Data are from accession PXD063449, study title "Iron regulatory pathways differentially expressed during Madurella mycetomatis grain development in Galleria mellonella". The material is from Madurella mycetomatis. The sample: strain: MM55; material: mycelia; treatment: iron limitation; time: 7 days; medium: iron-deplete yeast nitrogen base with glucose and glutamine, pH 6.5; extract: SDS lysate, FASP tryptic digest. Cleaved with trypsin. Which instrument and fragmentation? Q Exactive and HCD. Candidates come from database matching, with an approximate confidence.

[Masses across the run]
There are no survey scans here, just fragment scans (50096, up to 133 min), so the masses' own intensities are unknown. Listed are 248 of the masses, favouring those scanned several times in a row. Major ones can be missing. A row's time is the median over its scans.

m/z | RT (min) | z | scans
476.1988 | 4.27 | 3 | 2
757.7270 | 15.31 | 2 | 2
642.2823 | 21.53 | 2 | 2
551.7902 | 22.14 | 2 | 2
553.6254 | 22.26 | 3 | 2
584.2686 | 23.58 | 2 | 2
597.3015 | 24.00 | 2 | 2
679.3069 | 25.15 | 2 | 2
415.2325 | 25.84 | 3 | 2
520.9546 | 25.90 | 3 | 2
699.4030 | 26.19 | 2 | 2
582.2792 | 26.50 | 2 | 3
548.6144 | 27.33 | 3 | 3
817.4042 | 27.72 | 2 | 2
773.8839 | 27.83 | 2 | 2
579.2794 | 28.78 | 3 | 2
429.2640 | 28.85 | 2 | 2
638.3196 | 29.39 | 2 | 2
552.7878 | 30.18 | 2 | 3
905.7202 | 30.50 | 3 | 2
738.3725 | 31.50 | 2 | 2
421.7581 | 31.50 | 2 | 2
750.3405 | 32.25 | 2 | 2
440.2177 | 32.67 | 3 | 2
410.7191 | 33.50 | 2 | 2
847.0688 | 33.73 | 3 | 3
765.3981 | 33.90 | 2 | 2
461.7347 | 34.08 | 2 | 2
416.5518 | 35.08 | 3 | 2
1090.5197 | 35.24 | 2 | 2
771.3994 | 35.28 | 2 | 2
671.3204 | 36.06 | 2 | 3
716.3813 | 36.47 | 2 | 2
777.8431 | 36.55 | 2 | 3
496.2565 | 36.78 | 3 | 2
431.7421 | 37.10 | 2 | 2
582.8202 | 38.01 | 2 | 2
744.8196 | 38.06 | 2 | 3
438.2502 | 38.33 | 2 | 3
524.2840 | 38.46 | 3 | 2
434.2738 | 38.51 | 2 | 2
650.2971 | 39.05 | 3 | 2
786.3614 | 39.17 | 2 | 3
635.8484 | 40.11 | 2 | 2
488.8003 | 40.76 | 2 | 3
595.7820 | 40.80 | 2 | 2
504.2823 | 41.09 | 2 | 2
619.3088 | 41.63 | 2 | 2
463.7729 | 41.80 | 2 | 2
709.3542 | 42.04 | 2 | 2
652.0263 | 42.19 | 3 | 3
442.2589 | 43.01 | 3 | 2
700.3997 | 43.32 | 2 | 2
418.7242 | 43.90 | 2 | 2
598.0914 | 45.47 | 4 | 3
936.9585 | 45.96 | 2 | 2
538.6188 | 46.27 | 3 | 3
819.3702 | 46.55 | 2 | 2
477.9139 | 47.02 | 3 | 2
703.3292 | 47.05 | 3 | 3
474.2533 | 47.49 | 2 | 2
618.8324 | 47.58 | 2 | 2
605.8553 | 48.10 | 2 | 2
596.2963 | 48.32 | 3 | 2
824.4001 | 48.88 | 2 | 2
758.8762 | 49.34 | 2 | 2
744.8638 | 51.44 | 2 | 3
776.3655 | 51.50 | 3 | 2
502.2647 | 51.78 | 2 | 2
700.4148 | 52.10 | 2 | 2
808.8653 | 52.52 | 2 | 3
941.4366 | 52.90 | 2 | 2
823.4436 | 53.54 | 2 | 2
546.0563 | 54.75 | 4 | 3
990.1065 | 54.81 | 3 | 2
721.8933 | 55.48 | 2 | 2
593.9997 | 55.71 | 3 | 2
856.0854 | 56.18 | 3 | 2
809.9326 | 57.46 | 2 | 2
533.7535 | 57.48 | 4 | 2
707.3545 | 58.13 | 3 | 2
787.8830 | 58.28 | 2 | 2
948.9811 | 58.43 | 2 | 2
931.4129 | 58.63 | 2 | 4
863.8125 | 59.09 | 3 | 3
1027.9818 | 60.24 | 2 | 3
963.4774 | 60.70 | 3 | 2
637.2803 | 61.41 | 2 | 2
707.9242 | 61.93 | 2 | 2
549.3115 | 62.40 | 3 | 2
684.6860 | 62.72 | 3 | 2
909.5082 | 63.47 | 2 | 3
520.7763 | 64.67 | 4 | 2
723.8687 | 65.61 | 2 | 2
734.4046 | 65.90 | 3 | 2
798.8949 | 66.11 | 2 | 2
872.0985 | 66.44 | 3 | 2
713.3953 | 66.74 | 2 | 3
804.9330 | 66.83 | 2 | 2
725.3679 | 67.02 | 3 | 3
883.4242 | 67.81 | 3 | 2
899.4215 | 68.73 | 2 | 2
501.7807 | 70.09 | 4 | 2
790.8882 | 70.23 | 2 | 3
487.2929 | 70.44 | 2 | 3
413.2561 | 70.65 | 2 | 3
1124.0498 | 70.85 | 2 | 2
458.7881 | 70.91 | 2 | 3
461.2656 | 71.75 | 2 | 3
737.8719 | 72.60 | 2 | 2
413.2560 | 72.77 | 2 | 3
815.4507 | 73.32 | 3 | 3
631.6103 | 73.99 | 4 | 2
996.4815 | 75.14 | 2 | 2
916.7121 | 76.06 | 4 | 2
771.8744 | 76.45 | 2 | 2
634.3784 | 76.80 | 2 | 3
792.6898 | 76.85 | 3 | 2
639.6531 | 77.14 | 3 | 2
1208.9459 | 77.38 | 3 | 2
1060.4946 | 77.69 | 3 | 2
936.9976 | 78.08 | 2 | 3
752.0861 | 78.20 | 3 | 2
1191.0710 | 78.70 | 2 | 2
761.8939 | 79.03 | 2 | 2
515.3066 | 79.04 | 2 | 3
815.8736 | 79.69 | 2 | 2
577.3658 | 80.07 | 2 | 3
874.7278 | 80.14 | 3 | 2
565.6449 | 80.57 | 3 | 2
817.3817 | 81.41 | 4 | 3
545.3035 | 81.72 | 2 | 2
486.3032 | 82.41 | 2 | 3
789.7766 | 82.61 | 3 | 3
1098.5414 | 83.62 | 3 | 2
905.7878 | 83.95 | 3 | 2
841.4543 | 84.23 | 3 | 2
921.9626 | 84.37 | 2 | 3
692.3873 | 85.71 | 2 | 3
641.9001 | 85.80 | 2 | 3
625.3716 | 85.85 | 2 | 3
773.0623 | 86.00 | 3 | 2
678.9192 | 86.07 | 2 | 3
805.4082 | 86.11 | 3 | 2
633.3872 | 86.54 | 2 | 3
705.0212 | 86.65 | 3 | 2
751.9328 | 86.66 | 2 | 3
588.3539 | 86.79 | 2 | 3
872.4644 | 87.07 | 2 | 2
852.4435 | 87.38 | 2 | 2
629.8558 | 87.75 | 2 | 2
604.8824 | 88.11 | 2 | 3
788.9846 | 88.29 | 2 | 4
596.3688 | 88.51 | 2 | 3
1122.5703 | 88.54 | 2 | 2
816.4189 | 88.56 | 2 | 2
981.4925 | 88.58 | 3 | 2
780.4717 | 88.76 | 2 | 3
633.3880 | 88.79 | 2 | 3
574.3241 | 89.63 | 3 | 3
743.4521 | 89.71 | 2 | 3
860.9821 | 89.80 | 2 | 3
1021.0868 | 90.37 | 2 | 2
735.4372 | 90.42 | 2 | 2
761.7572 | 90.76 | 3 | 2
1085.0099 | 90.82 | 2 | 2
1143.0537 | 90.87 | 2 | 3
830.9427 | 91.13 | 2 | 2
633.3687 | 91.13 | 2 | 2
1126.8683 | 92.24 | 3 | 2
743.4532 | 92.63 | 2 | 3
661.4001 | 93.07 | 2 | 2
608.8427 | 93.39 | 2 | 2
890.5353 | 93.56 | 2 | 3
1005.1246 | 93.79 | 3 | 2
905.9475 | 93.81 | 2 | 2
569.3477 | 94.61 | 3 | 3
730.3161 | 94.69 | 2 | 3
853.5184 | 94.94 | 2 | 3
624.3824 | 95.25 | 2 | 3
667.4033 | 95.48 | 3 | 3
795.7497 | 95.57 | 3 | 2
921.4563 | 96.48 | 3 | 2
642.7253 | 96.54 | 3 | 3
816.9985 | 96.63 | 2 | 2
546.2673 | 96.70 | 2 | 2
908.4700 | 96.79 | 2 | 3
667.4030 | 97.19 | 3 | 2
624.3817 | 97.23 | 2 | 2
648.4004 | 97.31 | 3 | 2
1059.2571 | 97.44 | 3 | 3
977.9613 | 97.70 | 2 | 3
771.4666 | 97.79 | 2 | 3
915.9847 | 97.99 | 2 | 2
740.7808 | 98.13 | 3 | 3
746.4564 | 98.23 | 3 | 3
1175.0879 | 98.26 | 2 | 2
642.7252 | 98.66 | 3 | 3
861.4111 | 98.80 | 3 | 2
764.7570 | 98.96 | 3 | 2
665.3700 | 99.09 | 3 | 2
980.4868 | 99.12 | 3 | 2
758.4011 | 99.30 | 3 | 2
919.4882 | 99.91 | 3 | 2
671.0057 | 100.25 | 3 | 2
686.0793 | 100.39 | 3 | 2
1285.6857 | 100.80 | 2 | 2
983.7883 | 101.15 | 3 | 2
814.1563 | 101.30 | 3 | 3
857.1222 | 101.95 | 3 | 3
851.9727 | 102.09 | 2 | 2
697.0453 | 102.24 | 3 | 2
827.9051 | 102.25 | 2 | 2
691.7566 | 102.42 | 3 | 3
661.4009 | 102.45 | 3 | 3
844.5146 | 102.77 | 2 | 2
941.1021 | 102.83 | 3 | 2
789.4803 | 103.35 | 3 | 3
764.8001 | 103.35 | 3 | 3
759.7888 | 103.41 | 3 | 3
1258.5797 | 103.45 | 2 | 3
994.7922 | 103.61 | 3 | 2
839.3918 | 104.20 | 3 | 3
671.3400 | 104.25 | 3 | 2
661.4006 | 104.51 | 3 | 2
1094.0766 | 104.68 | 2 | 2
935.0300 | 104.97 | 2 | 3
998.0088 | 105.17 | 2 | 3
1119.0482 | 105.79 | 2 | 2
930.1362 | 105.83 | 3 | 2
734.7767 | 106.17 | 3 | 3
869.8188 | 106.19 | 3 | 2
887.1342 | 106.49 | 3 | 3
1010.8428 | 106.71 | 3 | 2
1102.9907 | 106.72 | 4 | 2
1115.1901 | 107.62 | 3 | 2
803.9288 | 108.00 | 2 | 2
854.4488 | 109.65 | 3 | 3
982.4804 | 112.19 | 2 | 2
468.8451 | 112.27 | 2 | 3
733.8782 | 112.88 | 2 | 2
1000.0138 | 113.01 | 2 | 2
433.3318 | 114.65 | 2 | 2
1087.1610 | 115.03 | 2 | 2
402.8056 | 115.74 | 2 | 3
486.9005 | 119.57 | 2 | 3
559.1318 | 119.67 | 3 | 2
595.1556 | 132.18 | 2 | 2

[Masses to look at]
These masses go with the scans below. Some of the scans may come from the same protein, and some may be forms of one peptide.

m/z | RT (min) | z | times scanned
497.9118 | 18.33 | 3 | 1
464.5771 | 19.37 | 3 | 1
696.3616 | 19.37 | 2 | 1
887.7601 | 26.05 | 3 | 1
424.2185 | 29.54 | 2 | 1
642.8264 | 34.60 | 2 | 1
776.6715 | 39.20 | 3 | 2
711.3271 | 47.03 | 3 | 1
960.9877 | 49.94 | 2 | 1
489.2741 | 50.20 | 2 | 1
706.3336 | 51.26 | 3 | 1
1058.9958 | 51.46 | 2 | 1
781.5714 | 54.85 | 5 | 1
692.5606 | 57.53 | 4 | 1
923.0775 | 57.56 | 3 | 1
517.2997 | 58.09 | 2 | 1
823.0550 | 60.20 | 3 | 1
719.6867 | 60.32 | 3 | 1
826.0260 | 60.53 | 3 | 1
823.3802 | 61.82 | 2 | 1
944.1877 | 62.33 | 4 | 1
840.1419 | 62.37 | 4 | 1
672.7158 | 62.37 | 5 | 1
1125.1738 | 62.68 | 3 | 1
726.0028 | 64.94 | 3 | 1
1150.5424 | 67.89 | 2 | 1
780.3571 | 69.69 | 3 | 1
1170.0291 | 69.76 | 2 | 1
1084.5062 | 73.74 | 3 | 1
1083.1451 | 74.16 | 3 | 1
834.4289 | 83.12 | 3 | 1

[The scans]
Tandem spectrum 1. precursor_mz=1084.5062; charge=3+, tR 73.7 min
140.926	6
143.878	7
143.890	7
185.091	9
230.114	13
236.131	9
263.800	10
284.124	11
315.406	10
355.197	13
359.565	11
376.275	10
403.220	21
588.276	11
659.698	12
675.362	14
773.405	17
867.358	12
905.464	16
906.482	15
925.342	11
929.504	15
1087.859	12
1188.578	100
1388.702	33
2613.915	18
Fragment annotation:
* 1188.578 = y11
* 588.276 = b10++
* 284.124 = internal DPA
Leading candidate: GNFKESNFNHAMSLIEQNKGSDPADWNAK picked at isotope +2 (possible); alternatively RYKTQQLVANTEDADSANTSIFDEEYNK picked at isotope +1 (unlikely)

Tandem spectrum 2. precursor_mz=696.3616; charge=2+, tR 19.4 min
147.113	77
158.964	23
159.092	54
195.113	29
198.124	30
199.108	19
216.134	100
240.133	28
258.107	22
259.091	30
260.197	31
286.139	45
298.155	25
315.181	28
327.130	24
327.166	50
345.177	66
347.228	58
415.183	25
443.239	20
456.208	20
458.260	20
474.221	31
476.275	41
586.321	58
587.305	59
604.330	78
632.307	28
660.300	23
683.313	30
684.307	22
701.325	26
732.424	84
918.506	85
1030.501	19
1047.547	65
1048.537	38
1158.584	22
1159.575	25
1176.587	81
Fragment annotation:
* 147.113 = y1 +K
* 260.197 = y2 +L
* 347.228 = y3 +S
* 476.275 = y4 +E
* 604.330 = y5 +Q
* 732.424 = y6 +K
* 918.506 = y7 +W
* 1047.547 = y8 +E
* 1176.587 = y9 +E
* 216.134 = b2 +SK
* 345.177 = b3 +E
* 474.221 = b4 +E
* 660.300 = b5 +W
* 458.260 = y4-H2O
* 586.321 = y5-H2O
* 587.305 = y5-NH3
* 1158.584 = y9-H2O
* 1159.575 = y9-NH3
* 198.124 = b2-H2O
* 199.108 = b2-NH3
* 327.166 = b3-H2O
* 456.208 = b4-H2O
* 632.307 = a5
* 258.107 = internal QE
* 259.091 = internal EE
* 315.181 = internal WK
* 443.239 = internal WKQ
* 159.092 = Imm-W
Leading candidate: SKEEWKQESLK (confident)

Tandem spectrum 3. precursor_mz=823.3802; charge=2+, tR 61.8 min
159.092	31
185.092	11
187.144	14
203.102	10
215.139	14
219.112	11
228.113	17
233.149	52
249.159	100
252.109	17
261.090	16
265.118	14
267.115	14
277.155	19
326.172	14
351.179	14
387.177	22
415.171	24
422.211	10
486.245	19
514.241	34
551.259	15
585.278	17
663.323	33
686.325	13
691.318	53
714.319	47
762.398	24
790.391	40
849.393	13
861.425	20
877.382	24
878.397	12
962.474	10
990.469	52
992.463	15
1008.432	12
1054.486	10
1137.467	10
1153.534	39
Fragment annotation:
* 233.149 = y2 +TL
* 277.155 = b2 +YI
* 691.318 = b6
* 790.391 = b7 +V
* 861.425 = b8 +A
* 990.469 = b9 +E
* 1153.534 = b10 +Y
* 215.139 = y2-H2O
* 422.211 = b3-H2O
* 249.159 = a2
* 663.323 = a6
* 762.398 = a7
* 962.474 = a9
* 252.109 = internal GGH
* 261.090 = internal ME
* 351.179 = internal GGHV
* 415.171 = internal YGGH
Leading candidate: YIYGGHVAEYMETL (confident)

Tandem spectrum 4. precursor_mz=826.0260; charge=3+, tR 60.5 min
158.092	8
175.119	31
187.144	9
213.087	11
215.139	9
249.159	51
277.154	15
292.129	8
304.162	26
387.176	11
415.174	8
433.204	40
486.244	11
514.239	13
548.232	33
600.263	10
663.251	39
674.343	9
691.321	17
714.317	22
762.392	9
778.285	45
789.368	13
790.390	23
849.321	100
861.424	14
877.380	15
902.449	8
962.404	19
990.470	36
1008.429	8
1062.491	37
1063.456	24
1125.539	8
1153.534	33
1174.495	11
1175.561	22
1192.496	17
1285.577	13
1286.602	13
Relative to scan 3, this peptide measures about 830.31 Da heavier. Shared peaks include that scan's b2, b6, b7, b8, b9 and b10. Moved by the same mass: that scan's y2 to 1063.456 (y9 here).
Fragment annotation:
* 175.119 = y1 +R
* 304.162 = y2 +E
* 433.204 = y3 +E
* 548.232 = y4 +D
* 663.251 = y5 +D
* 778.285 = y6 +D
* 849.321 = y7 +A
* 962.404 = y8 +L
* 1063.456 = y9 +T
* 1192.496 = y10 +E
* 277.154 = b2 +YI
* 691.321 = b6
* 790.390 = b7 +V
* 861.424 = b8 +A
* 990.470 = b9 +E
* 1153.534 = b10 +Y
* 158.092 = y1-NH3
* 1174.495 = y10-H2O
* 249.159 = a2
* 762.392 = a7
* 1125.539 = a10
* 187.144 = internal TL-CO
* 215.139 = internal TL
* 415.174 = internal YGGH
Leading candidate: YIYGGHVAEYMETLADDDEER (confident)

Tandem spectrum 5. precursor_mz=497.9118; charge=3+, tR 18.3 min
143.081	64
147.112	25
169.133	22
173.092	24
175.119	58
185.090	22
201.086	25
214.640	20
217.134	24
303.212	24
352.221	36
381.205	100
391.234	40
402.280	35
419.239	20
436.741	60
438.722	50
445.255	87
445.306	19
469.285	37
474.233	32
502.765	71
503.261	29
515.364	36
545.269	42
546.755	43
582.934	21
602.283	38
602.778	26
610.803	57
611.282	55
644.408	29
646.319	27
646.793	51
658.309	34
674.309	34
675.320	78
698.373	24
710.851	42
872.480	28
Fragment annotation:
* 147.112 = y1 +K
* 391.234 = y3 +PF
* 352.221 = y5++ +RR
* 445.255 = y7++ +GE
* 502.765 = y8++ +D
* 610.803 = y10++ +TD
* 675.320 = y11++ +E
* 474.233 = y12+++ +A
* 143.081 = b2 +AA
* 872.480 = y7-NH3
* 436.741 = y7-NH3++
* 602.283 = y10-NH3++
Leading candidate: AAETDDGERRPFK (confident)

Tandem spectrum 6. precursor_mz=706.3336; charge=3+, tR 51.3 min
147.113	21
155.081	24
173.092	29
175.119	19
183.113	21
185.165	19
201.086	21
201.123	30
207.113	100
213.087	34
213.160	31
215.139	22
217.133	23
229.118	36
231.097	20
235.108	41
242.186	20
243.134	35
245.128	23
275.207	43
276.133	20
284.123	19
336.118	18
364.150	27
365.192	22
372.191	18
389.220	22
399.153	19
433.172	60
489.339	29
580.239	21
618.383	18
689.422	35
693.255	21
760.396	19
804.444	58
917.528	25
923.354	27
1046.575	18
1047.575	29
Fragment annotation:
* 147.113 = y1 +K
* 275.207 = y2 +K
* 489.339 = y4 +TL
* 618.383 = y5 +E
* 689.422 = y6 +A
* 804.444 = y7 +D
* 917.528 = y8 +L
* 1046.575 = y9 +E
* 245.128 = b2 +FP
* 580.239 = b5 +GYD
* 923.354 = b8-H2O
* 217.133 = a2
* 336.118 = internal GYD
* 433.172 = internal PGYD
* 693.255 = internal PGYDME
* 1047.575 = y9 iso1
Leading candidate: FPGYDMETEELDAETLKK picked at isotope +1 (confident)

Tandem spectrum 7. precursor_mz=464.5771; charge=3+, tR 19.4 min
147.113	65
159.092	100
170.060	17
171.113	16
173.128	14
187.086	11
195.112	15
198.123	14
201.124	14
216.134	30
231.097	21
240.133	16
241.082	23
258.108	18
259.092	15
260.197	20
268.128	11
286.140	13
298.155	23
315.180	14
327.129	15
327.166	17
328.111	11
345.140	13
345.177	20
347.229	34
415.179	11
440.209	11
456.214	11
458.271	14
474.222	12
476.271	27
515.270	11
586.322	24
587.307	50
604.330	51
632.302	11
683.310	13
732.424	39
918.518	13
The same neutral mass as scan 2, at another charge and at about the same time. Shared peaks include that scan's b3, b4, y1, y2, y3, y4, y5 and y6.
Fragment annotation:
* 147.113 = y1 +K
* 260.197 = y2 +L
* 347.229 = y3 +S
* 476.271 = y4 +E
* 604.330 = y5 +Q
* 732.424 = y6 +K
* 216.134 = b2 +SK
* 345.177 = b3 +E
* 474.222 = b4 +E
* 586.322 = y5-H2O
* 587.307 = y5-NH3
* 515.270 = y8-H2O++
* 198.123 = b2-H2O
* 327.166 = b3-H2O
* 456.214 = b4-H2O
* 173.128 = internal SL-CO
* 201.124 = internal SL
* 231.097 = internal EE-CO
* 241.082 = internal EE-H2O
* 258.108 = internal QE
* 259.092 = internal EE
* 315.180 = internal WK
* 327.129 = internal QES-H2O
* 345.140 = internal QES
* 159.092 = Imm-W
Leading candidate: SKEEWKQESLK (confident)

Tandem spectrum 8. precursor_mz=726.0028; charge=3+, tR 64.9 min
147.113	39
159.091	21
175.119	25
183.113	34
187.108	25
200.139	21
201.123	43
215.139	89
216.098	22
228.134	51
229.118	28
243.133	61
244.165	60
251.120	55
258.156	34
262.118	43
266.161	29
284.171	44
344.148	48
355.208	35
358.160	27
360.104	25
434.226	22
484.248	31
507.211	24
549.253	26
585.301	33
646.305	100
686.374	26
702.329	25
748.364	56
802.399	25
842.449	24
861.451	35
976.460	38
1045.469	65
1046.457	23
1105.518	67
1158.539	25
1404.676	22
Fragment annotation:
* 147.113 = y1 +K
* 284.171 = y2 +H
* 355.208 = y3 +A
* 484.248 = y4 +E
* 585.301 = y5 +T
* 748.364 = y6 +Y
* 861.451 = y7 +L
* 976.460 = y8 +D
* 1105.518 = y9 +E
* 1404.676 = y12 +DAL
* 243.133 = b2 +IE
* 358.160 = b3 +D
* 266.161 = y2-H2O
* 215.139 = a2
* 360.104 = internal EDD
Leading candidate: IEDDVEADALEDLYTEAHK (confident)

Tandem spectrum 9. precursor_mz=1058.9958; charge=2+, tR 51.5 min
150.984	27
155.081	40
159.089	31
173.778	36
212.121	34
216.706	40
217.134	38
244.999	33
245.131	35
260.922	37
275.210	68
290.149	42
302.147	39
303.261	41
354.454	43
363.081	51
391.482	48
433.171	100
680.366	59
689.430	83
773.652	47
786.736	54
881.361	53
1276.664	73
Fragment annotation:
* 275.210 = y2 +KK
* 689.430 = y6
* 1276.664 = y11
* 245.131 = b2 +FP
* 302.147 = b3 +G
* 217.134 = a2
Leading candidate: FPGYDMETEELDAETLKK picked at isotope +1 (probable)

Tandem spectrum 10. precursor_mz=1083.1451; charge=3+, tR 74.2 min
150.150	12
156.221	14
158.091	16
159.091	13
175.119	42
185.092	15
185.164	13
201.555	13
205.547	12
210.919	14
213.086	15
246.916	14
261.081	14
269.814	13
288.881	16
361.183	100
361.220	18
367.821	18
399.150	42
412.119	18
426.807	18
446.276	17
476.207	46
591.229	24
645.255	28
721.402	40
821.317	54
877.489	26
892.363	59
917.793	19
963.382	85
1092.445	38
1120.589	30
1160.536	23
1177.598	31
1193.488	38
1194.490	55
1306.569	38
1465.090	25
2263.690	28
Fragment annotation:
* 175.119 = y1 +R
* 361.183 = y3 +GE
* 476.207 = y4 +D
* 591.229 = y5 +D
* 821.317 = y7 +ET
* 892.363 = y8 +A
* 1092.445 = y10 +EA
* 1193.488 = y11 +T
* 1306.569 = y12 +L
* 158.091 = y1-NH3
* 399.150 = internal EPDG
* 1194.490 = y11 iso1
Leading candidate: LGLDESFTGVEEPDGEYTLTEAAETDDGER picked at isotope +2 (probable)

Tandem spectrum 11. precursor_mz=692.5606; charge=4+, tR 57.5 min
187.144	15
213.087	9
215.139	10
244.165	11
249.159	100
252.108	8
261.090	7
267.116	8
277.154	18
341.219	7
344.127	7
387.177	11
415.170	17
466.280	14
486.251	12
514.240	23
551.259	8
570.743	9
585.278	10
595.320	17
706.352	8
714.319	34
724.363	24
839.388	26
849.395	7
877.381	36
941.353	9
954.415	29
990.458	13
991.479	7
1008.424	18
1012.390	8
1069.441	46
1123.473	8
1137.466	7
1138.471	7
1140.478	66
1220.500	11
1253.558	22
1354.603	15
Against scan 4, this peptide measures about 291.16 Da heavier. Recurring here: that scan's b2 and b9. Moved by the same mass: scan 4's y1 to 466.280 (y3 here), y2 to 595.320 (y4 here), y3 to 724.363 (y5 here), y4 to 839.388 (y6 here), y5 to 954.415 (y7 here).
Fragment annotation:
* 466.280 = y3 +RYK
* 595.320 = y4 +E
* 724.363 = y5 +E
* 839.388 = y6 +D
* 954.415 = y7 +D
* 1069.441 = y8 +D
* 1140.478 = y9 +A
* 570.743 = y9++
* 1253.558 = y10 +L
* 1354.603 = y11 +T
* 277.154 = b2 +YI
* 990.458 = b9
* 706.352 = y5-H2O
* 249.159 = a2
* 187.144 = internal TL-CO
* 215.139 = internal TL
* 252.108 = internal GGH
* 261.090 = internal ME
* 415.170 = internal YGGH
Leading candidate: YIYGGHVAEYMETLADDDEERYK (confident)

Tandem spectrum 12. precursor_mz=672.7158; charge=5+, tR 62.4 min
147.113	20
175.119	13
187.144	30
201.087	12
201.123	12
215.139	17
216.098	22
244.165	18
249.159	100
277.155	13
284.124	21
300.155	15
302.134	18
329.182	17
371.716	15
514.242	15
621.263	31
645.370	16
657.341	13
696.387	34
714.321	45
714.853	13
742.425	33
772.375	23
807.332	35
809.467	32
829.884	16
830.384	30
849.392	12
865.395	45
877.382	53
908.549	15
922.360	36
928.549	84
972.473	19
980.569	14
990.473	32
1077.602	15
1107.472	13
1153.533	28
Fragment annotation:
* 147.113 = y1 +K
* 657.341 = y10++
* 714.853 = y11++ +D
* 772.375 = y12++ +D
* 829.884 = y13++ +D
* 865.395 = y14++ +A
* 972.473 = y16++ +TL
* 277.155 = b2 +YI
* 990.473 = b9
* 1153.533 = b10 +Y
* 249.159 = a2
* 300.155 = internal VAE
* 830.384 = y13++ iso1
Leading candidate: YIYGGHVAEYMETLADDDEERYKSQFVK picked at isotope +3 (probable)

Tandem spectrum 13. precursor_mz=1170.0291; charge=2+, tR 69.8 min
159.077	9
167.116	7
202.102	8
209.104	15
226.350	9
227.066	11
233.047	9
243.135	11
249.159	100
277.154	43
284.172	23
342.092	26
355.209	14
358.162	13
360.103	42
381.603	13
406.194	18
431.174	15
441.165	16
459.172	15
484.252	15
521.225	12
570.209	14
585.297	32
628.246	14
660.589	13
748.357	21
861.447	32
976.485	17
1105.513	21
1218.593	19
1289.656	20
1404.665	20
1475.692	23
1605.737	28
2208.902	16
Compared with scan 8, this peptide measures about 163.06 Da heavier. Shared peaks include scan 8's y2, y3, y4, y5, y6, y7, y9 and y12. Shifted by that mass: that scan's b2 to 406.194 (b3 here), b3 to 521.225 (b4 here).
Fragment annotation:
* 284.172 = y2 +HK
* 355.209 = y3 +A
* 484.252 = y4 +E
* 585.297 = y5 +T
* 748.357 = y6 +Y
* 861.447 = y7 +L
* 976.485 = y8 +D
* 1105.513 = y9 +E
* 1218.593 = y10 +L
* 1289.656 = y11 +A
* 1404.665 = y12 +D
* 1475.692 = y13 +A
* 277.154 = b2 +YI
* 406.194 = b3 +E
* 521.225 = b4 +D
* 249.159 = a2
* 209.104 = internal AH
* 243.135 = internal IE
* 342.092 = internal EDD-H2O
* 358.162 = internal IED
* 360.103 = internal EDD
* 459.172 = internal EDDV
Leading candidate: YIEDDVEADALEDLYTEAHK (confident)

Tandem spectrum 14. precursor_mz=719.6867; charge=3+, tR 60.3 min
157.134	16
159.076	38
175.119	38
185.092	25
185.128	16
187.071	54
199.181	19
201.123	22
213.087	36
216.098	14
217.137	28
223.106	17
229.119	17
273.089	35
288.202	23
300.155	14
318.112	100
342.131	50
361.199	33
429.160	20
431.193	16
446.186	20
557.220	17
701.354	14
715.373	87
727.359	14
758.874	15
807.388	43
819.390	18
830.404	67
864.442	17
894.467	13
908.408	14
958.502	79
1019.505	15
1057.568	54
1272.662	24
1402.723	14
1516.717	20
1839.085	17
Fragment annotation:
* 175.119 = y1 +R
* 288.202 = y2 +I
* 715.373 = y5 +YYT
* 830.404 = y6 +D
* 958.502 = y7 +K
* 1057.568 = y8 +V
* 1272.662 = y10 +SQ
* 701.354 = y11++ +E
* 1516.717 = y12 +D
* 758.874 = y12++
* 807.388 = y13++ +P
* 187.071 = b2 +DA
* 318.112 = b3 +M
* 431.193 = b4 +I
* 159.076 = a2
* 185.092 = internal PD-CO
* 213.087 = internal PD
* 216.098 = internal SQ
* 342.131 = internal PDE
* 429.160 = internal PDES
* 557.220 = internal PDESQ
Leading candidate: DAMIIPDESQVKDYYTIR (confident)

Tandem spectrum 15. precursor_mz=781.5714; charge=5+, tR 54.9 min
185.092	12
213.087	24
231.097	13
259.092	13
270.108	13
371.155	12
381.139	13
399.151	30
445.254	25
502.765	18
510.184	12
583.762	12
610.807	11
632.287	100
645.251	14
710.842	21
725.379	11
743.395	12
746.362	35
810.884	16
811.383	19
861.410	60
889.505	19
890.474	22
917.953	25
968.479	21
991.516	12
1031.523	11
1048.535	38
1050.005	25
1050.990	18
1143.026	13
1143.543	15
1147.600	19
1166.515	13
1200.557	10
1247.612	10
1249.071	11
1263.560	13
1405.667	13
Fragment annotation:
* 889.505 = y7
* 445.254 = y7++
* 502.765 = y8++ +D
* 610.807 = y10++ +TD
* 710.842 = y12++ +AE
* 746.362 = y13++ +A
* 810.884 = y14++ +E
* 861.410 = y15++ +T
* 917.953 = y16++ +L
* 968.479 = y17++ +T
* 1050.005 = y18++ +Y
* 1143.026 = y20++ +GE
* 1200.557 = y21++ +D
* 1249.071 = y22++ +P
* 743.395 = b7
* 890.474 = b8 +F
* 991.516 = b9 +T
* 1048.535 = b10 +G
* 1147.600 = b11 +V
* 1405.667 = b13 +EE
* 725.379 = b7-H2O
* 1031.523 = b10-NH3
* 185.092 = internal PD-CO
* 213.087 = internal PD
* 231.097 = internal TE
* 259.092 = internal EE
* 270.108 = internal PDG
* 399.151 = internal EPDG
* 811.383 = y14++ iso1
Leading candidate: KLGLDESFTGVEEPDGEYTLTEAAETDDGERRPFK picked at isotope +2 (confident)

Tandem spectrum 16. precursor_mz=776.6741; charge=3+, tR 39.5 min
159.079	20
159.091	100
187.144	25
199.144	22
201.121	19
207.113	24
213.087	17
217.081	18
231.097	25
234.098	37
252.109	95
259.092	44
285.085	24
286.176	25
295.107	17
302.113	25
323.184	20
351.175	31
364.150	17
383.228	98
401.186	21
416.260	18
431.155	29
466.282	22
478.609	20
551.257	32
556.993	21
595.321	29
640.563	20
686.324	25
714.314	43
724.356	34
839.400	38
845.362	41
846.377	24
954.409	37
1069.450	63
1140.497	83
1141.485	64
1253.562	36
Against scan 11, the neutral mass is about 439.21 Da lighter. Recurring here: that scan's y3, y4, y5, y6, y7, y8, y9 and y10. Moved by the same mass: scan 11's b9 to 551.257 (b6 here).
Fragment annotation:
* 466.282 = y3 +RYK
* 595.321 = y4 +E
* 724.356 = y5 +E
* 839.400 = y6 +D
* 954.409 = y7 +D
* 1069.450 = y8 +D
* 1140.497 = y9 +A
* 1253.562 = y10 +L
* 252.109 = b3 +GGH
* 351.175 = b4 +V
* 551.257 = b6 +AE
* 714.314 = b7 +Y
* 845.362 = b8 +M
* 234.098 = b3-H2O
* 323.184 = a4
* 686.324 = a7
* 213.087 = internal ET-H2O
* 231.097 = internal ET
* 259.092 = internal EE
* 286.176 = internal TLA
* 364.150 = internal AEY
Leading candidate: GGHVAEYMETLADDDEERYK (confident)

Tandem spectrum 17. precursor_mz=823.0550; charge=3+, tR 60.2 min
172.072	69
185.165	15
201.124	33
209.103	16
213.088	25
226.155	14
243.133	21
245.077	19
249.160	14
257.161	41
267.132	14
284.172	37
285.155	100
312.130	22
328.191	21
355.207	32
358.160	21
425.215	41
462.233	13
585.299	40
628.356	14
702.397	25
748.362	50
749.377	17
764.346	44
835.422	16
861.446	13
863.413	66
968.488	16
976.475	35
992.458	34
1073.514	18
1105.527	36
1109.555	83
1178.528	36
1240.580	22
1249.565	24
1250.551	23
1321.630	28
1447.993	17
Compared with scan 13, this peptide measures about 128.10 Da heavier. Shared peaks include that scan's y2, y3, y5, y6, y7, y8 and y9.
Fragment annotation:
* 284.172 = y2 +HK
* 355.207 = y3 +A
* 585.299 = y5 +TE
* 748.362 = y6 +Y
* 861.446 = y7 +L
* 976.475 = y8 +D
* 1105.527 = y9 +E
* 764.346 = b6
* 863.413 = b7 +V
* 992.458 = b8 +E
* 1178.528 = b10 +AD
* 1249.565 = b11 +A
* 835.422 = a7
* 358.160 = internal IED
Leading candidate: KYIEDDVEADALEDLYTEAHK (confident)

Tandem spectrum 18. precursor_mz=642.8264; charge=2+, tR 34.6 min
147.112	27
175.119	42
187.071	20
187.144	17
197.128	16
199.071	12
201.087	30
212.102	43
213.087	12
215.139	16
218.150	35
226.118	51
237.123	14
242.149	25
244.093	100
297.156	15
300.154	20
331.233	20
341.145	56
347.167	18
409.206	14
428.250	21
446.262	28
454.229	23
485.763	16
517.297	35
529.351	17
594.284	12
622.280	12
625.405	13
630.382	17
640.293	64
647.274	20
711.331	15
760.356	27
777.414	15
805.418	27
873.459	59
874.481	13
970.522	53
Fragment annotation:
* 147.112 = y1 +K
* 218.150 = y2 +A
* 331.233 = y3 +I
* 446.262 = y4 +D
* 517.297 = y5 +A
* 630.382 = y6 +L
* 873.459 = y8 +NE
* 970.522 = y9 +P
* 485.763 = y9++
* 244.093 = b3 +GGE
* 428.250 = y4-H2O
* 300.154 = internal LAD
* 341.145 = internal PNE
* 454.229 = internal PNEL
* 640.293 = internal PNELAD
Leading candidate: GGEAPNELADIAK (confident)

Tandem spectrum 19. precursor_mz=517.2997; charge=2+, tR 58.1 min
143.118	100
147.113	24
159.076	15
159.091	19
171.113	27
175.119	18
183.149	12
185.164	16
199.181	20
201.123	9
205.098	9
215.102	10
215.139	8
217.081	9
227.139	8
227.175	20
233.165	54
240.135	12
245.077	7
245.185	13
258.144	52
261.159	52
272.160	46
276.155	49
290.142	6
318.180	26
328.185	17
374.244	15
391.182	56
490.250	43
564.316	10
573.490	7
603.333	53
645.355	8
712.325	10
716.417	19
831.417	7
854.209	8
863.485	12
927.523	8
Fragment annotation:
* 147.113 = y1 +K
* 276.155 = y2 +E
* 391.182 = y3 +D
* 490.250 = y4 +V
* 603.333 = y5 +I
* 716.417 = y6 +L
* 863.485 = y7 +F
* 171.113 = b2 +GI
* 318.180 = b3 +F
* 258.144 = y2-H2O
* 143.118 = a2
* 199.181 = internal LI-CO
* 215.102 = internal VD
* 217.081 = internal DE-CO
* 227.175 = internal LI
* 233.165 = internal IF-CO
* 245.077 = internal DE
* 261.159 = internal IF
* 328.185 = internal IVD
* 374.244 = internal IFL
Leading candidate: GIFLIVDEK (confident)

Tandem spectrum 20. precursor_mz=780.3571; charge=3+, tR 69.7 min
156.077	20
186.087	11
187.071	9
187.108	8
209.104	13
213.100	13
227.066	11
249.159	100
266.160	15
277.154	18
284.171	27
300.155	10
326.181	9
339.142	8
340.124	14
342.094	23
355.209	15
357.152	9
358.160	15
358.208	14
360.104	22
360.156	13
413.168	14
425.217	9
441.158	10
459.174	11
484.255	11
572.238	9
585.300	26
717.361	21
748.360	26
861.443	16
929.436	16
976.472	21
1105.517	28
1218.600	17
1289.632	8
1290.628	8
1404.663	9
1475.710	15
Same neutral mass as scan 13, at another charge and at about the same time. The peaks in common include that scan's y6, y7, y8, y9, y10, y11, y12 and y13.
Fragment annotation:
* 284.171 = y2 +HK
* 355.209 = y3 +A
* 484.255 = y4 +E
* 585.300 = y5 +T
* 748.360 = y6 +Y
* 861.443 = y7 +L
* 976.472 = y8 +D
* 1105.517 = y9 +E
* 1218.600 = y10 +L
* 1289.632 = y11 +A
* 1404.663 = y12 +D
* 1475.710 = y13 +A
* 277.154 = b2 +YI
* 266.160 = y2-H2O
* 249.159 = a2
* 187.071 = internal AD
* 209.104 = internal AH
* 300.155 = internal VEA
* 342.094 = internal EDD-H2O
* 358.160 = internal IED
* 360.104 = internal EDD
* 459.174 = internal EDDV
* 1290.628 = y11 iso1
Leading candidate: YIEDDVEADALEDLYTEAHK (confident)

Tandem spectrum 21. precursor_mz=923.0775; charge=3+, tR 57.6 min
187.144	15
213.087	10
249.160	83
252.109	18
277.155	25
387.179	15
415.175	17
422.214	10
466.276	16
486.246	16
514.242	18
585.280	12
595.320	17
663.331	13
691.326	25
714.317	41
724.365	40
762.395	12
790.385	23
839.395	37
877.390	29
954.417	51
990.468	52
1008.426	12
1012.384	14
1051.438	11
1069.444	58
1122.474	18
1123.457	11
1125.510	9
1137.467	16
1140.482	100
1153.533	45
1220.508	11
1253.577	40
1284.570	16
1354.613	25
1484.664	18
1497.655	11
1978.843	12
The same neutral mass as scan 11, in a different charge state and at about the same time. The peaks in common include that scan's y4, y5, y6, y7, y8, y9, y10 and y11.
Fragment annotation:
* 466.276 = y3 +RYK
* 595.320 = y4 +E
* 724.365 = y5 +E
* 839.395 = y6 +D
* 954.417 = y7 +D
* 1069.444 = y8 +D
* 1140.482 = y9 +A
* 1253.577 = y10 +L
* 1354.613 = y11 +T
* 277.155 = b2 +YI
* 691.326 = b6
* 790.385 = b7 +V
* 990.468 = b9 +AE
* 1153.533 = b10 +Y
* 1284.570 = b11 +M
* 1051.438 = y8-H2O
* 1122.474 = y9-H2O
* 1123.457 = y9-NH3
* 249.160 = a2
* 762.395 = a7
* 252.109 = internal GGH
* 415.175 = internal YGGH
Leading candidate: YIYGGHVAEYMETLADDDEERYK (confident)

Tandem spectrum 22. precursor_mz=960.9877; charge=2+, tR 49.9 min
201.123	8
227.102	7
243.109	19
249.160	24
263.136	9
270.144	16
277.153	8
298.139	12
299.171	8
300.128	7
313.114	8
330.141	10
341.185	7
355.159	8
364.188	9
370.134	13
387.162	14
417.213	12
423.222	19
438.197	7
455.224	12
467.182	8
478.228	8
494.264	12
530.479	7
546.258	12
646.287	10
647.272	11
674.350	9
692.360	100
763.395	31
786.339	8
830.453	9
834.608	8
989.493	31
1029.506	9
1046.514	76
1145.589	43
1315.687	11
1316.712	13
Fragment annotation:
* 423.222 = y3 +FEK
* 494.264 = y4 +A
* 692.360 = y6 +PT
* 763.395 = y7 +A
* 989.493 = y9 +PE
* 1046.514 = y10 +G
* 1145.589 = y11 +V
* 1315.687 = y13 +GI
* 277.153 = b2 +YL
* 364.188 = b3 +S
* 478.228 = b4 +N
* 674.350 = y6-H2O
* 646.287 = b6-NH3
* 249.160 = a2
* 201.123 = internal LS
* 227.102 = internal PE
* 243.109 = internal NQ
* 270.144 = internal APT
* 298.139 = internal PEA
* 299.171 = internal QGI
* 300.128 = internal NQG
* 330.141 = internal SNQ
* 355.159 = internal GPEA
* 387.162 = internal SNQG
* 417.213 = internal PTAF
* 546.258 = internal PTAFE
Leading candidate: YLSNQGIVGPEAPTAFEK (confident)

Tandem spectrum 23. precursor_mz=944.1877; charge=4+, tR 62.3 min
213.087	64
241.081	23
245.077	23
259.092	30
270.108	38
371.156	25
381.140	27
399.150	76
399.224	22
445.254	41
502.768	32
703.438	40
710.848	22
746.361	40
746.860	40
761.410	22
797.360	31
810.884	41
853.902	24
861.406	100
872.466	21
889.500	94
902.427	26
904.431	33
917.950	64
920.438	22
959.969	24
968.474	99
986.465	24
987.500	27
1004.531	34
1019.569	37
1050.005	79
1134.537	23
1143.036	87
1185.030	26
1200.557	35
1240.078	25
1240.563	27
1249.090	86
Fragment annotation:
* 703.438 = y5
* 889.500 = y7 +GE
* 445.254 = y7++
* 1004.531 = y8 +D
* 502.768 = y8++
* 710.848 = y12++
* 746.361 = y13++ +A
* 810.884 = y14++ +E
* 861.406 = y15++ +T
* 917.950 = y16++ +L
* 968.474 = y17++ +T
* 1050.005 = y18++ +Y
* 1143.036 = y20++ +GE
* 1200.557 = y21++ +D
* 399.224 = b4
* 920.438 = b9
* 872.466 = y7-NH3
* 987.500 = y8-NH3
* 959.969 = y17-NH3++
* 1240.078 = y22-H2O++
* 1240.563 = y22-NH3++
* 902.427 = b9-H2O
* 213.087 = internal PD
* 241.081 = internal EE-H2O
* 245.077 = internal DE
* 259.092 = internal EE
* 270.108 = internal PDG
* 399.150 = internal EPDG
* 746.860 = y13++ iso1
Leading candidate: LGLDESFTGVEEPDGEYTLTEAAETDDGERRPFK (probable)

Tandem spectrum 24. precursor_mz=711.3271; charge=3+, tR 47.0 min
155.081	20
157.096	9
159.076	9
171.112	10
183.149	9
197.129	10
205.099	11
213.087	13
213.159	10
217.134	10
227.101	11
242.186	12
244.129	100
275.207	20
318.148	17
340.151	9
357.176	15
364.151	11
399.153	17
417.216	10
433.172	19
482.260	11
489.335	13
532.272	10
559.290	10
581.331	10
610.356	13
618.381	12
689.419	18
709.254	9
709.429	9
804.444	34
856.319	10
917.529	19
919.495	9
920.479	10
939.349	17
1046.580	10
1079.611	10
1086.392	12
Fragment annotation:
* 275.207 = y2 +KK
* 489.335 = y4 +TL
* 618.381 = y5 +E
* 689.419 = y6 +A
* 804.444 = y7 +D
* 917.529 = y8 +L
* 1046.580 = y9 +E
* 856.319 = b7
* 939.349 = b8-H2O
* 217.134 = a2
* 433.172 = internal PGYD
Leading candidate: FPGYDM(+15.99)ETEELDAETLKK (probable); alternatively FP(+15.99)GYDMETEELDAETLKK (unlikely)

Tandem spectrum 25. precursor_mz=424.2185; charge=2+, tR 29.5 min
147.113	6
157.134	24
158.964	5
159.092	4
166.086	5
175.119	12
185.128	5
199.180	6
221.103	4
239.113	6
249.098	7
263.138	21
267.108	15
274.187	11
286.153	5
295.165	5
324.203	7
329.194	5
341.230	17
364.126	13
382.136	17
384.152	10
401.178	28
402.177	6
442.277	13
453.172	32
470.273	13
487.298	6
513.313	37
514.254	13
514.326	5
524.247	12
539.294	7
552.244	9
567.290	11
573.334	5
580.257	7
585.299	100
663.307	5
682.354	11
Fragment annotation:
* 166.086 = y1 +F
* 263.138 = y2 +P
* 663.307 = y5 +RED
* 185.128 = b2 +AI
* 341.230 = b3 +R
* 470.273 = b4 +E
* 585.299 = b5 +D
* 682.354 = b6 +P
* 324.203 = b3-NH3
* 567.290 = b5-H2O
* 157.134 = a2
* 442.277 = a4
* 286.153 = internal RE
* 401.178 = internal RED
Leading candidate: AIREDPF (probable)

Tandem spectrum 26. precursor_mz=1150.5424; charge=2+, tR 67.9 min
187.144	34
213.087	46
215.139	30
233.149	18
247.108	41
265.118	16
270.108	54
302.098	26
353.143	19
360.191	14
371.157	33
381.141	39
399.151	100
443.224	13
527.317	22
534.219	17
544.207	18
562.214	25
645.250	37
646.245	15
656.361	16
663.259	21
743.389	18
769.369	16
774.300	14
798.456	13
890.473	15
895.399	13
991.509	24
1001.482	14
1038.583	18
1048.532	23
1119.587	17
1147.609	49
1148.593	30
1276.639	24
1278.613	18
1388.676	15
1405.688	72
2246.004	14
Fragment annotation:
* 233.149 = y2 +LT
* 895.399 = y8
* 527.317 = b5
* 656.361 = b6 +E
* 743.389 = b7 +S
* 890.473 = b8 +F
* 991.509 = b9 +T
* 1048.532 = b10 +G
* 1147.609 = b11 +V
* 1276.639 = b12 +E
* 1405.688 = b13 +E
* 215.139 = y2-H2O
* 1388.676 = b13-NH3
* 270.108 = internal PDG
* 302.098 = internal DGE
* 399.151 = internal EPDG
* 562.214 = internal PDGEY
* 663.259 = internal PDGEYT
Leading candidate: KLGLDESFTGVEEPDGEYTLT (confident)

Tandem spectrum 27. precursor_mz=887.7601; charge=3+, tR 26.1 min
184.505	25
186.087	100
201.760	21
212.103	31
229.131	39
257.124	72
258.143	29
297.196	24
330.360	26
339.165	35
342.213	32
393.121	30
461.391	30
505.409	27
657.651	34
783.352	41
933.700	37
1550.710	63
Fragment annotation:
* 783.352 = y6
* 1550.710 = y13
* 186.087 = b3 +AGG
* 257.124 = b4 +A
* 258.143 = y2-H2O
* 229.131 = a4
Leading candidate: AGGALENIQEKPSTPEQQQSEYEK (possible)

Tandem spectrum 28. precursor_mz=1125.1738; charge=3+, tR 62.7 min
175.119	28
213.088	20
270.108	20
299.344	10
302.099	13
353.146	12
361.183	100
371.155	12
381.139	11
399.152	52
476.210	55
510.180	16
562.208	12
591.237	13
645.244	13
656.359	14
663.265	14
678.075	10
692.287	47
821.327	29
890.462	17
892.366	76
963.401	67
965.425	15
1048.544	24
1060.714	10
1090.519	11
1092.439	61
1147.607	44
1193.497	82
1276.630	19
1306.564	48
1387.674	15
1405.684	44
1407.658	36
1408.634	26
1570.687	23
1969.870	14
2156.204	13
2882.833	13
Against scan 26, the neutral mass is about 1073.43 Da heavier. Shared peaks include scan 26's b6, b8, b11, b12 and b13. Moved by the same mass: that scan's y2 to 1306.564 (y12 here).
Fragment annotation:
* 175.119 = y1 +R
* 361.183 = y3 +GE
* 476.210 = y4 +D
* 591.237 = y5 +D
* 692.287 = y6 +T
* 821.327 = y7 +E
* 892.366 = y8 +A
* 963.401 = y9 +A
* 1092.439 = y10 +E
* 1193.497 = y11 +T
* 1306.564 = y12 +L
* 1570.687 = y14 +YT
* 656.359 = b6
* 890.462 = b8 +SF
* 1147.607 = b11 +TGV
* 1276.630 = b12 +E
* 1405.684 = b13 +E
* 1387.674 = b13-H2O
* 213.088 = internal PD
* 270.108 = internal PDG
* 302.099 = internal DGE
* 399.152 = internal EPDG
* 663.265 = internal PDGEYT
Leading candidate: KLGLDESFTGVEEPDGEYTLTEAAETDDGER (confident)

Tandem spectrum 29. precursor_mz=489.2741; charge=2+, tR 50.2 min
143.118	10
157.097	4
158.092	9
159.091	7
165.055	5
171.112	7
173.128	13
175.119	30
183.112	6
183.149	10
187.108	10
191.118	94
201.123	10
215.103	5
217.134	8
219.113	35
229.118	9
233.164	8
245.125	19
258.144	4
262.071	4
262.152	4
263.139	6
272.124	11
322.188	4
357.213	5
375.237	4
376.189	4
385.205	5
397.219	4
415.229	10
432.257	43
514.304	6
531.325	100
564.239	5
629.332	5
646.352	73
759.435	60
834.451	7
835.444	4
Fragment annotation:
* 175.119 = y1 +R
* 262.152 = y2 +S
* 375.237 = y3 +L
* 432.257 = y4 +G
* 531.325 = y5 +V
* 646.352 = y6 +D
* 759.435 = y7 +L
* 219.113 = b2 +AF
* 158.092 = y1-NH3
* 245.125 = y2-NH3
* 415.229 = y4-NH3
* 191.118 = a2
* 143.118 = internal GL-CO
* 157.097 = internal VG
* 171.112 = internal GL
* 173.128 = internal LS-CO
* 183.112 = internal LS-H2O
* 187.108 = internal DV-CO
* 201.123 = internal LS
* 215.103 = internal DV
* 229.118 = internal LD
* 258.144 = internal GLS
* 272.124 = internal DVG
* 357.213 = internal VGLS
* 376.189 = internal FLD
* 385.205 = internal LDVG
Leading candidate: AFLDVGLSR (confident)

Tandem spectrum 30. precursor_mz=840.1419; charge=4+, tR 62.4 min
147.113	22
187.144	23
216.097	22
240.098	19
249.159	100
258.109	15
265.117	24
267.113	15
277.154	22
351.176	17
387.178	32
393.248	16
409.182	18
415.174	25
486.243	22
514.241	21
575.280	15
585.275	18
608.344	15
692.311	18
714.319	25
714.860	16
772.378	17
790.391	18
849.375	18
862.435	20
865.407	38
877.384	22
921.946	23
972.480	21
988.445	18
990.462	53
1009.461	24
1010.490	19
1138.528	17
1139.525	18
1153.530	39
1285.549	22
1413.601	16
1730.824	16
Fragment annotation:
* 147.113 = y1 +K
* 393.248 = y3 +FV
* 608.344 = y5 +SQ
* 714.860 = y11++
* 772.378 = y12++ +D
* 865.407 = y14++ +AD
* 921.946 = y15++ +L
* 972.480 = y16++ +T
* 277.154 = b2 +YI
* 790.391 = b7
* 990.462 = b9 +AE
* 1153.530 = b10 +Y
* 1413.601 = b12 +ME
* 249.159 = a2
* 216.097 = internal SQ
* 351.176 = internal GGHV
* 415.174 = internal YGGH
Leading candidate: YIYGGHVAEYMETLADDDEERYKSQFVK picked at isotope +1 (probable)

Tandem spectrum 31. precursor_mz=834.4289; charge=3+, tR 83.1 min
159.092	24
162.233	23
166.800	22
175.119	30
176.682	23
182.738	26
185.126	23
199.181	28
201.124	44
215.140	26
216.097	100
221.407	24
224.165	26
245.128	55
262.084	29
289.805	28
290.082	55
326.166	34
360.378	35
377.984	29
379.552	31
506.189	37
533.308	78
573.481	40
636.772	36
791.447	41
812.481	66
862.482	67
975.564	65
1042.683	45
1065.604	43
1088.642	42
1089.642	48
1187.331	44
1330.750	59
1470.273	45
Fragment annotation:
* 175.119 = y1 +R
* 791.447 = y6
* 862.482 = y7 +A
* 975.564 = y8 +L
* 1088.642 = y9 +L
* 1330.750 = y11 +EL
* 1089.642 = y9 iso1
Leading candidate: VAC(+57.02)EISSTEGHELLLAELLFNR (probable)

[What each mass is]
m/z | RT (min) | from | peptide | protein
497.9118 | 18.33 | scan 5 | AAETDDGERRPFK | Large ribosomal subunit protein uL18 C-terminal eukaryotes domain-containing protein (A0A175WE75)
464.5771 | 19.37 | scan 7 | SKEEWKQESLK | Large ribosomal subunit protein uL18 C-terminal eukaryotes domain-containing protein (A0A175WE75)
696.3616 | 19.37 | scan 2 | SKEEWKQESLK | Large ribosomal subunit protein uL18 C-terminal eukaryotes domain-containing protein (A0A175WE75)
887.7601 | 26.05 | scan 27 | AGGALENIQEKPSTPEQQQSEYEK (uncertain) | Phosphatidate cytidylyltransferase (A0A175WGI4), if the peptide is right
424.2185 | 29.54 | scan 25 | AIREDPF | Large ribosomal subunit protein uL18 C-terminal eukaryotes domain-containing protein (A0A175WE75)
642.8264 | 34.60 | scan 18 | GGEAPNELADIAK | ATP-dependent RNA helicase mtr4 (A0A175WGU6)
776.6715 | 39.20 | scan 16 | GGHVAEYMETLADDDEERYK | Large ribosomal subunit protein uL18 C-terminal eukaryotes domain-containing protein (A0A175WE75)
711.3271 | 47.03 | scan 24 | FPGYDM(+15.99)ETEELDAETLKK (site uncertain) | Large ribosomal subunit protein uL18 C-terminal eukaryotes domain-containing protein (A0A175WE75)
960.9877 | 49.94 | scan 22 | YLSNQGIVGPEAPTAFEK | Phosphatidate cytidylyltransferase (A0A175WGI4)
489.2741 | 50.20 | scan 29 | AFLDVGLSR | Large ribosomal subunit protein uL18 C-terminal eukaryotes domain-containing protein (A0A175WE75)
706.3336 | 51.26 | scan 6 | FPGYDMETEELDAETLKK picked at isotope +1 | Large ribosomal subunit protein uL18 C-terminal eukaryotes domain-containing protein (A0A175WE75)
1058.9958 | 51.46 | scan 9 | FPGYDMETEELDAETLKK picked at isotope +1 | Large ribosomal subunit protein uL18 C-terminal eukaryotes domain-containing protein (A0A175WE75)
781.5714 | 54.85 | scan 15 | KLGLDESFTGVEEPDGEYTLTEAAETDDGERRPFK picked at isotope +2 | Large ribosomal subunit protein uL18 C-terminal eukaryotes domain-containing protein (A0A175WE75)
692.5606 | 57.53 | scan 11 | YIYGGHVAEYMETLADDDEERYK | Large ribosomal subunit protein uL18 C-terminal eukaryotes domain-containing protein (A0A175WE75)
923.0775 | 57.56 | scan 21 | YIYGGHVAEYMETLADDDEERYK | Large ribosomal subunit protein uL18 C-terminal eukaryotes domain-containing protein (A0A175WE75)
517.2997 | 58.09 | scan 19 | GIFLIVDEK | ATP-dependent RNA helicase mtr4 (A0A175WGU6)
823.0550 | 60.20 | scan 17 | KYIEDDVEADALEDLYTEAHK | Large ribosomal subunit protein uL18 C-terminal eukaryotes domain-containing protein (A0A175WE75)
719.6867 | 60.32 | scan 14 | DAMIIPDESQVKDYYTIR | ATP-dependent RNA helicase mtr4 (A0A175WGU6)
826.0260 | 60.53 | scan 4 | YIYGGHVAEYMETLADDDEER | Large ribosomal subunit protein uL18 C-terminal eukaryotes domain-containing protein (A0A175WE75)
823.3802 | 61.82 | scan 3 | YIYGGHVAEYMETL | Large ribosomal subunit protein uL18 C-terminal eukaryotes domain-containing protein (A0A175WE75)
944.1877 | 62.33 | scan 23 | LGLDESFTGVEEPDGEYTLTEAAETDDGERRPFK | Large ribosomal subunit protein uL18 C-terminal eukaryotes domain-containing protein (A0A175WE75)
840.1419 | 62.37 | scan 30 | YIYGGHVAEYMETLADDDEERYKSQFVK picked at isotope +1 | Large ribosomal subunit protein uL18 C-terminal eukaryotes domain-containing protein (A0A175WE75)
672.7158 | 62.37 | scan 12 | YIYGGHVAEYMETLADDDEERYKSQFVK picked at isotope +3 | Large ribosomal subunit protein uL18 C-terminal eukaryotes domain-containing protein (A0A175WE75)
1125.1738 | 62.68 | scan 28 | KLGLDESFTGVEEPDGEYTLTEAAETDDGER | Large ribosomal subunit protein uL18 C-terminal eukaryotes domain-containing protein (A0A175WE75)
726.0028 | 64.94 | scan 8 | IEDDVEADALEDLYTEAHK | Large ribosomal subunit protein uL18 C-terminal eukaryotes domain-containing protein (A0A175WE75)
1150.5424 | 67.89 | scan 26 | KLGLDESFTGVEEPDGEYTLT | Large ribosomal subunit protein uL18 C-terminal eukaryotes domain-containing protein (A0A175WE75)
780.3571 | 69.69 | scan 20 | YIEDDVEADALEDLYTEAHK | Large ribosomal subunit protein uL18 C-terminal eukaryotes domain-containing protein (A0A175WE75)
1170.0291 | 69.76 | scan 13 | YIEDDVEADALEDLYTEAHK | Large ribosomal subunit protein uL18 C-terminal eukaryotes domain-containing protein (A0A175WE75)
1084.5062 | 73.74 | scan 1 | GNFKESNFNHAMSLIEQNKGSDPADWNAK picked at isotope +2 (only a guess) | ATP-dependent RNA helicase mtr4 (A0A175WGU6), if the peptide is right
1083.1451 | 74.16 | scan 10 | LGLDESFTGVEEPDGEYTLTEAAETDDGER picked at isotope +2 | Large ribosomal subunit protein uL18 C-terminal eukaryotes domain-containing protein (A0A175WE75)
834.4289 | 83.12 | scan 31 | VAC(+57.02)EISSTEGHELLLAELLFNR | ATP-dependent RNA helicase mtr4 (A0A175WGU6)

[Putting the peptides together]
- Scans 2, 3, 4, 5, 6, 7, 8, 9, 10, 11, 12, 13, 15, 16, 17, 20, 21, 23, 24, 25, 26, 28, 29 and 30: 18 peptides of Large ribosomal subunit protein uL18 C-terminal eukaryotes domain-containing protein (MMYC01_200310, A0A175WE75). These scans cover residues 112-155, 183-255 and 266-276 of its 301 residues.
- Scans 14, 18, 19 and 31: 4 peptides of ATP-dependent RNA helicase mtr4 (MMYC01_201991, A0A175WGU6). These scans cover residues 323-331, 373-385, 622-639 and 896-917 of its 1063 residues. Scan 1 may belong here too.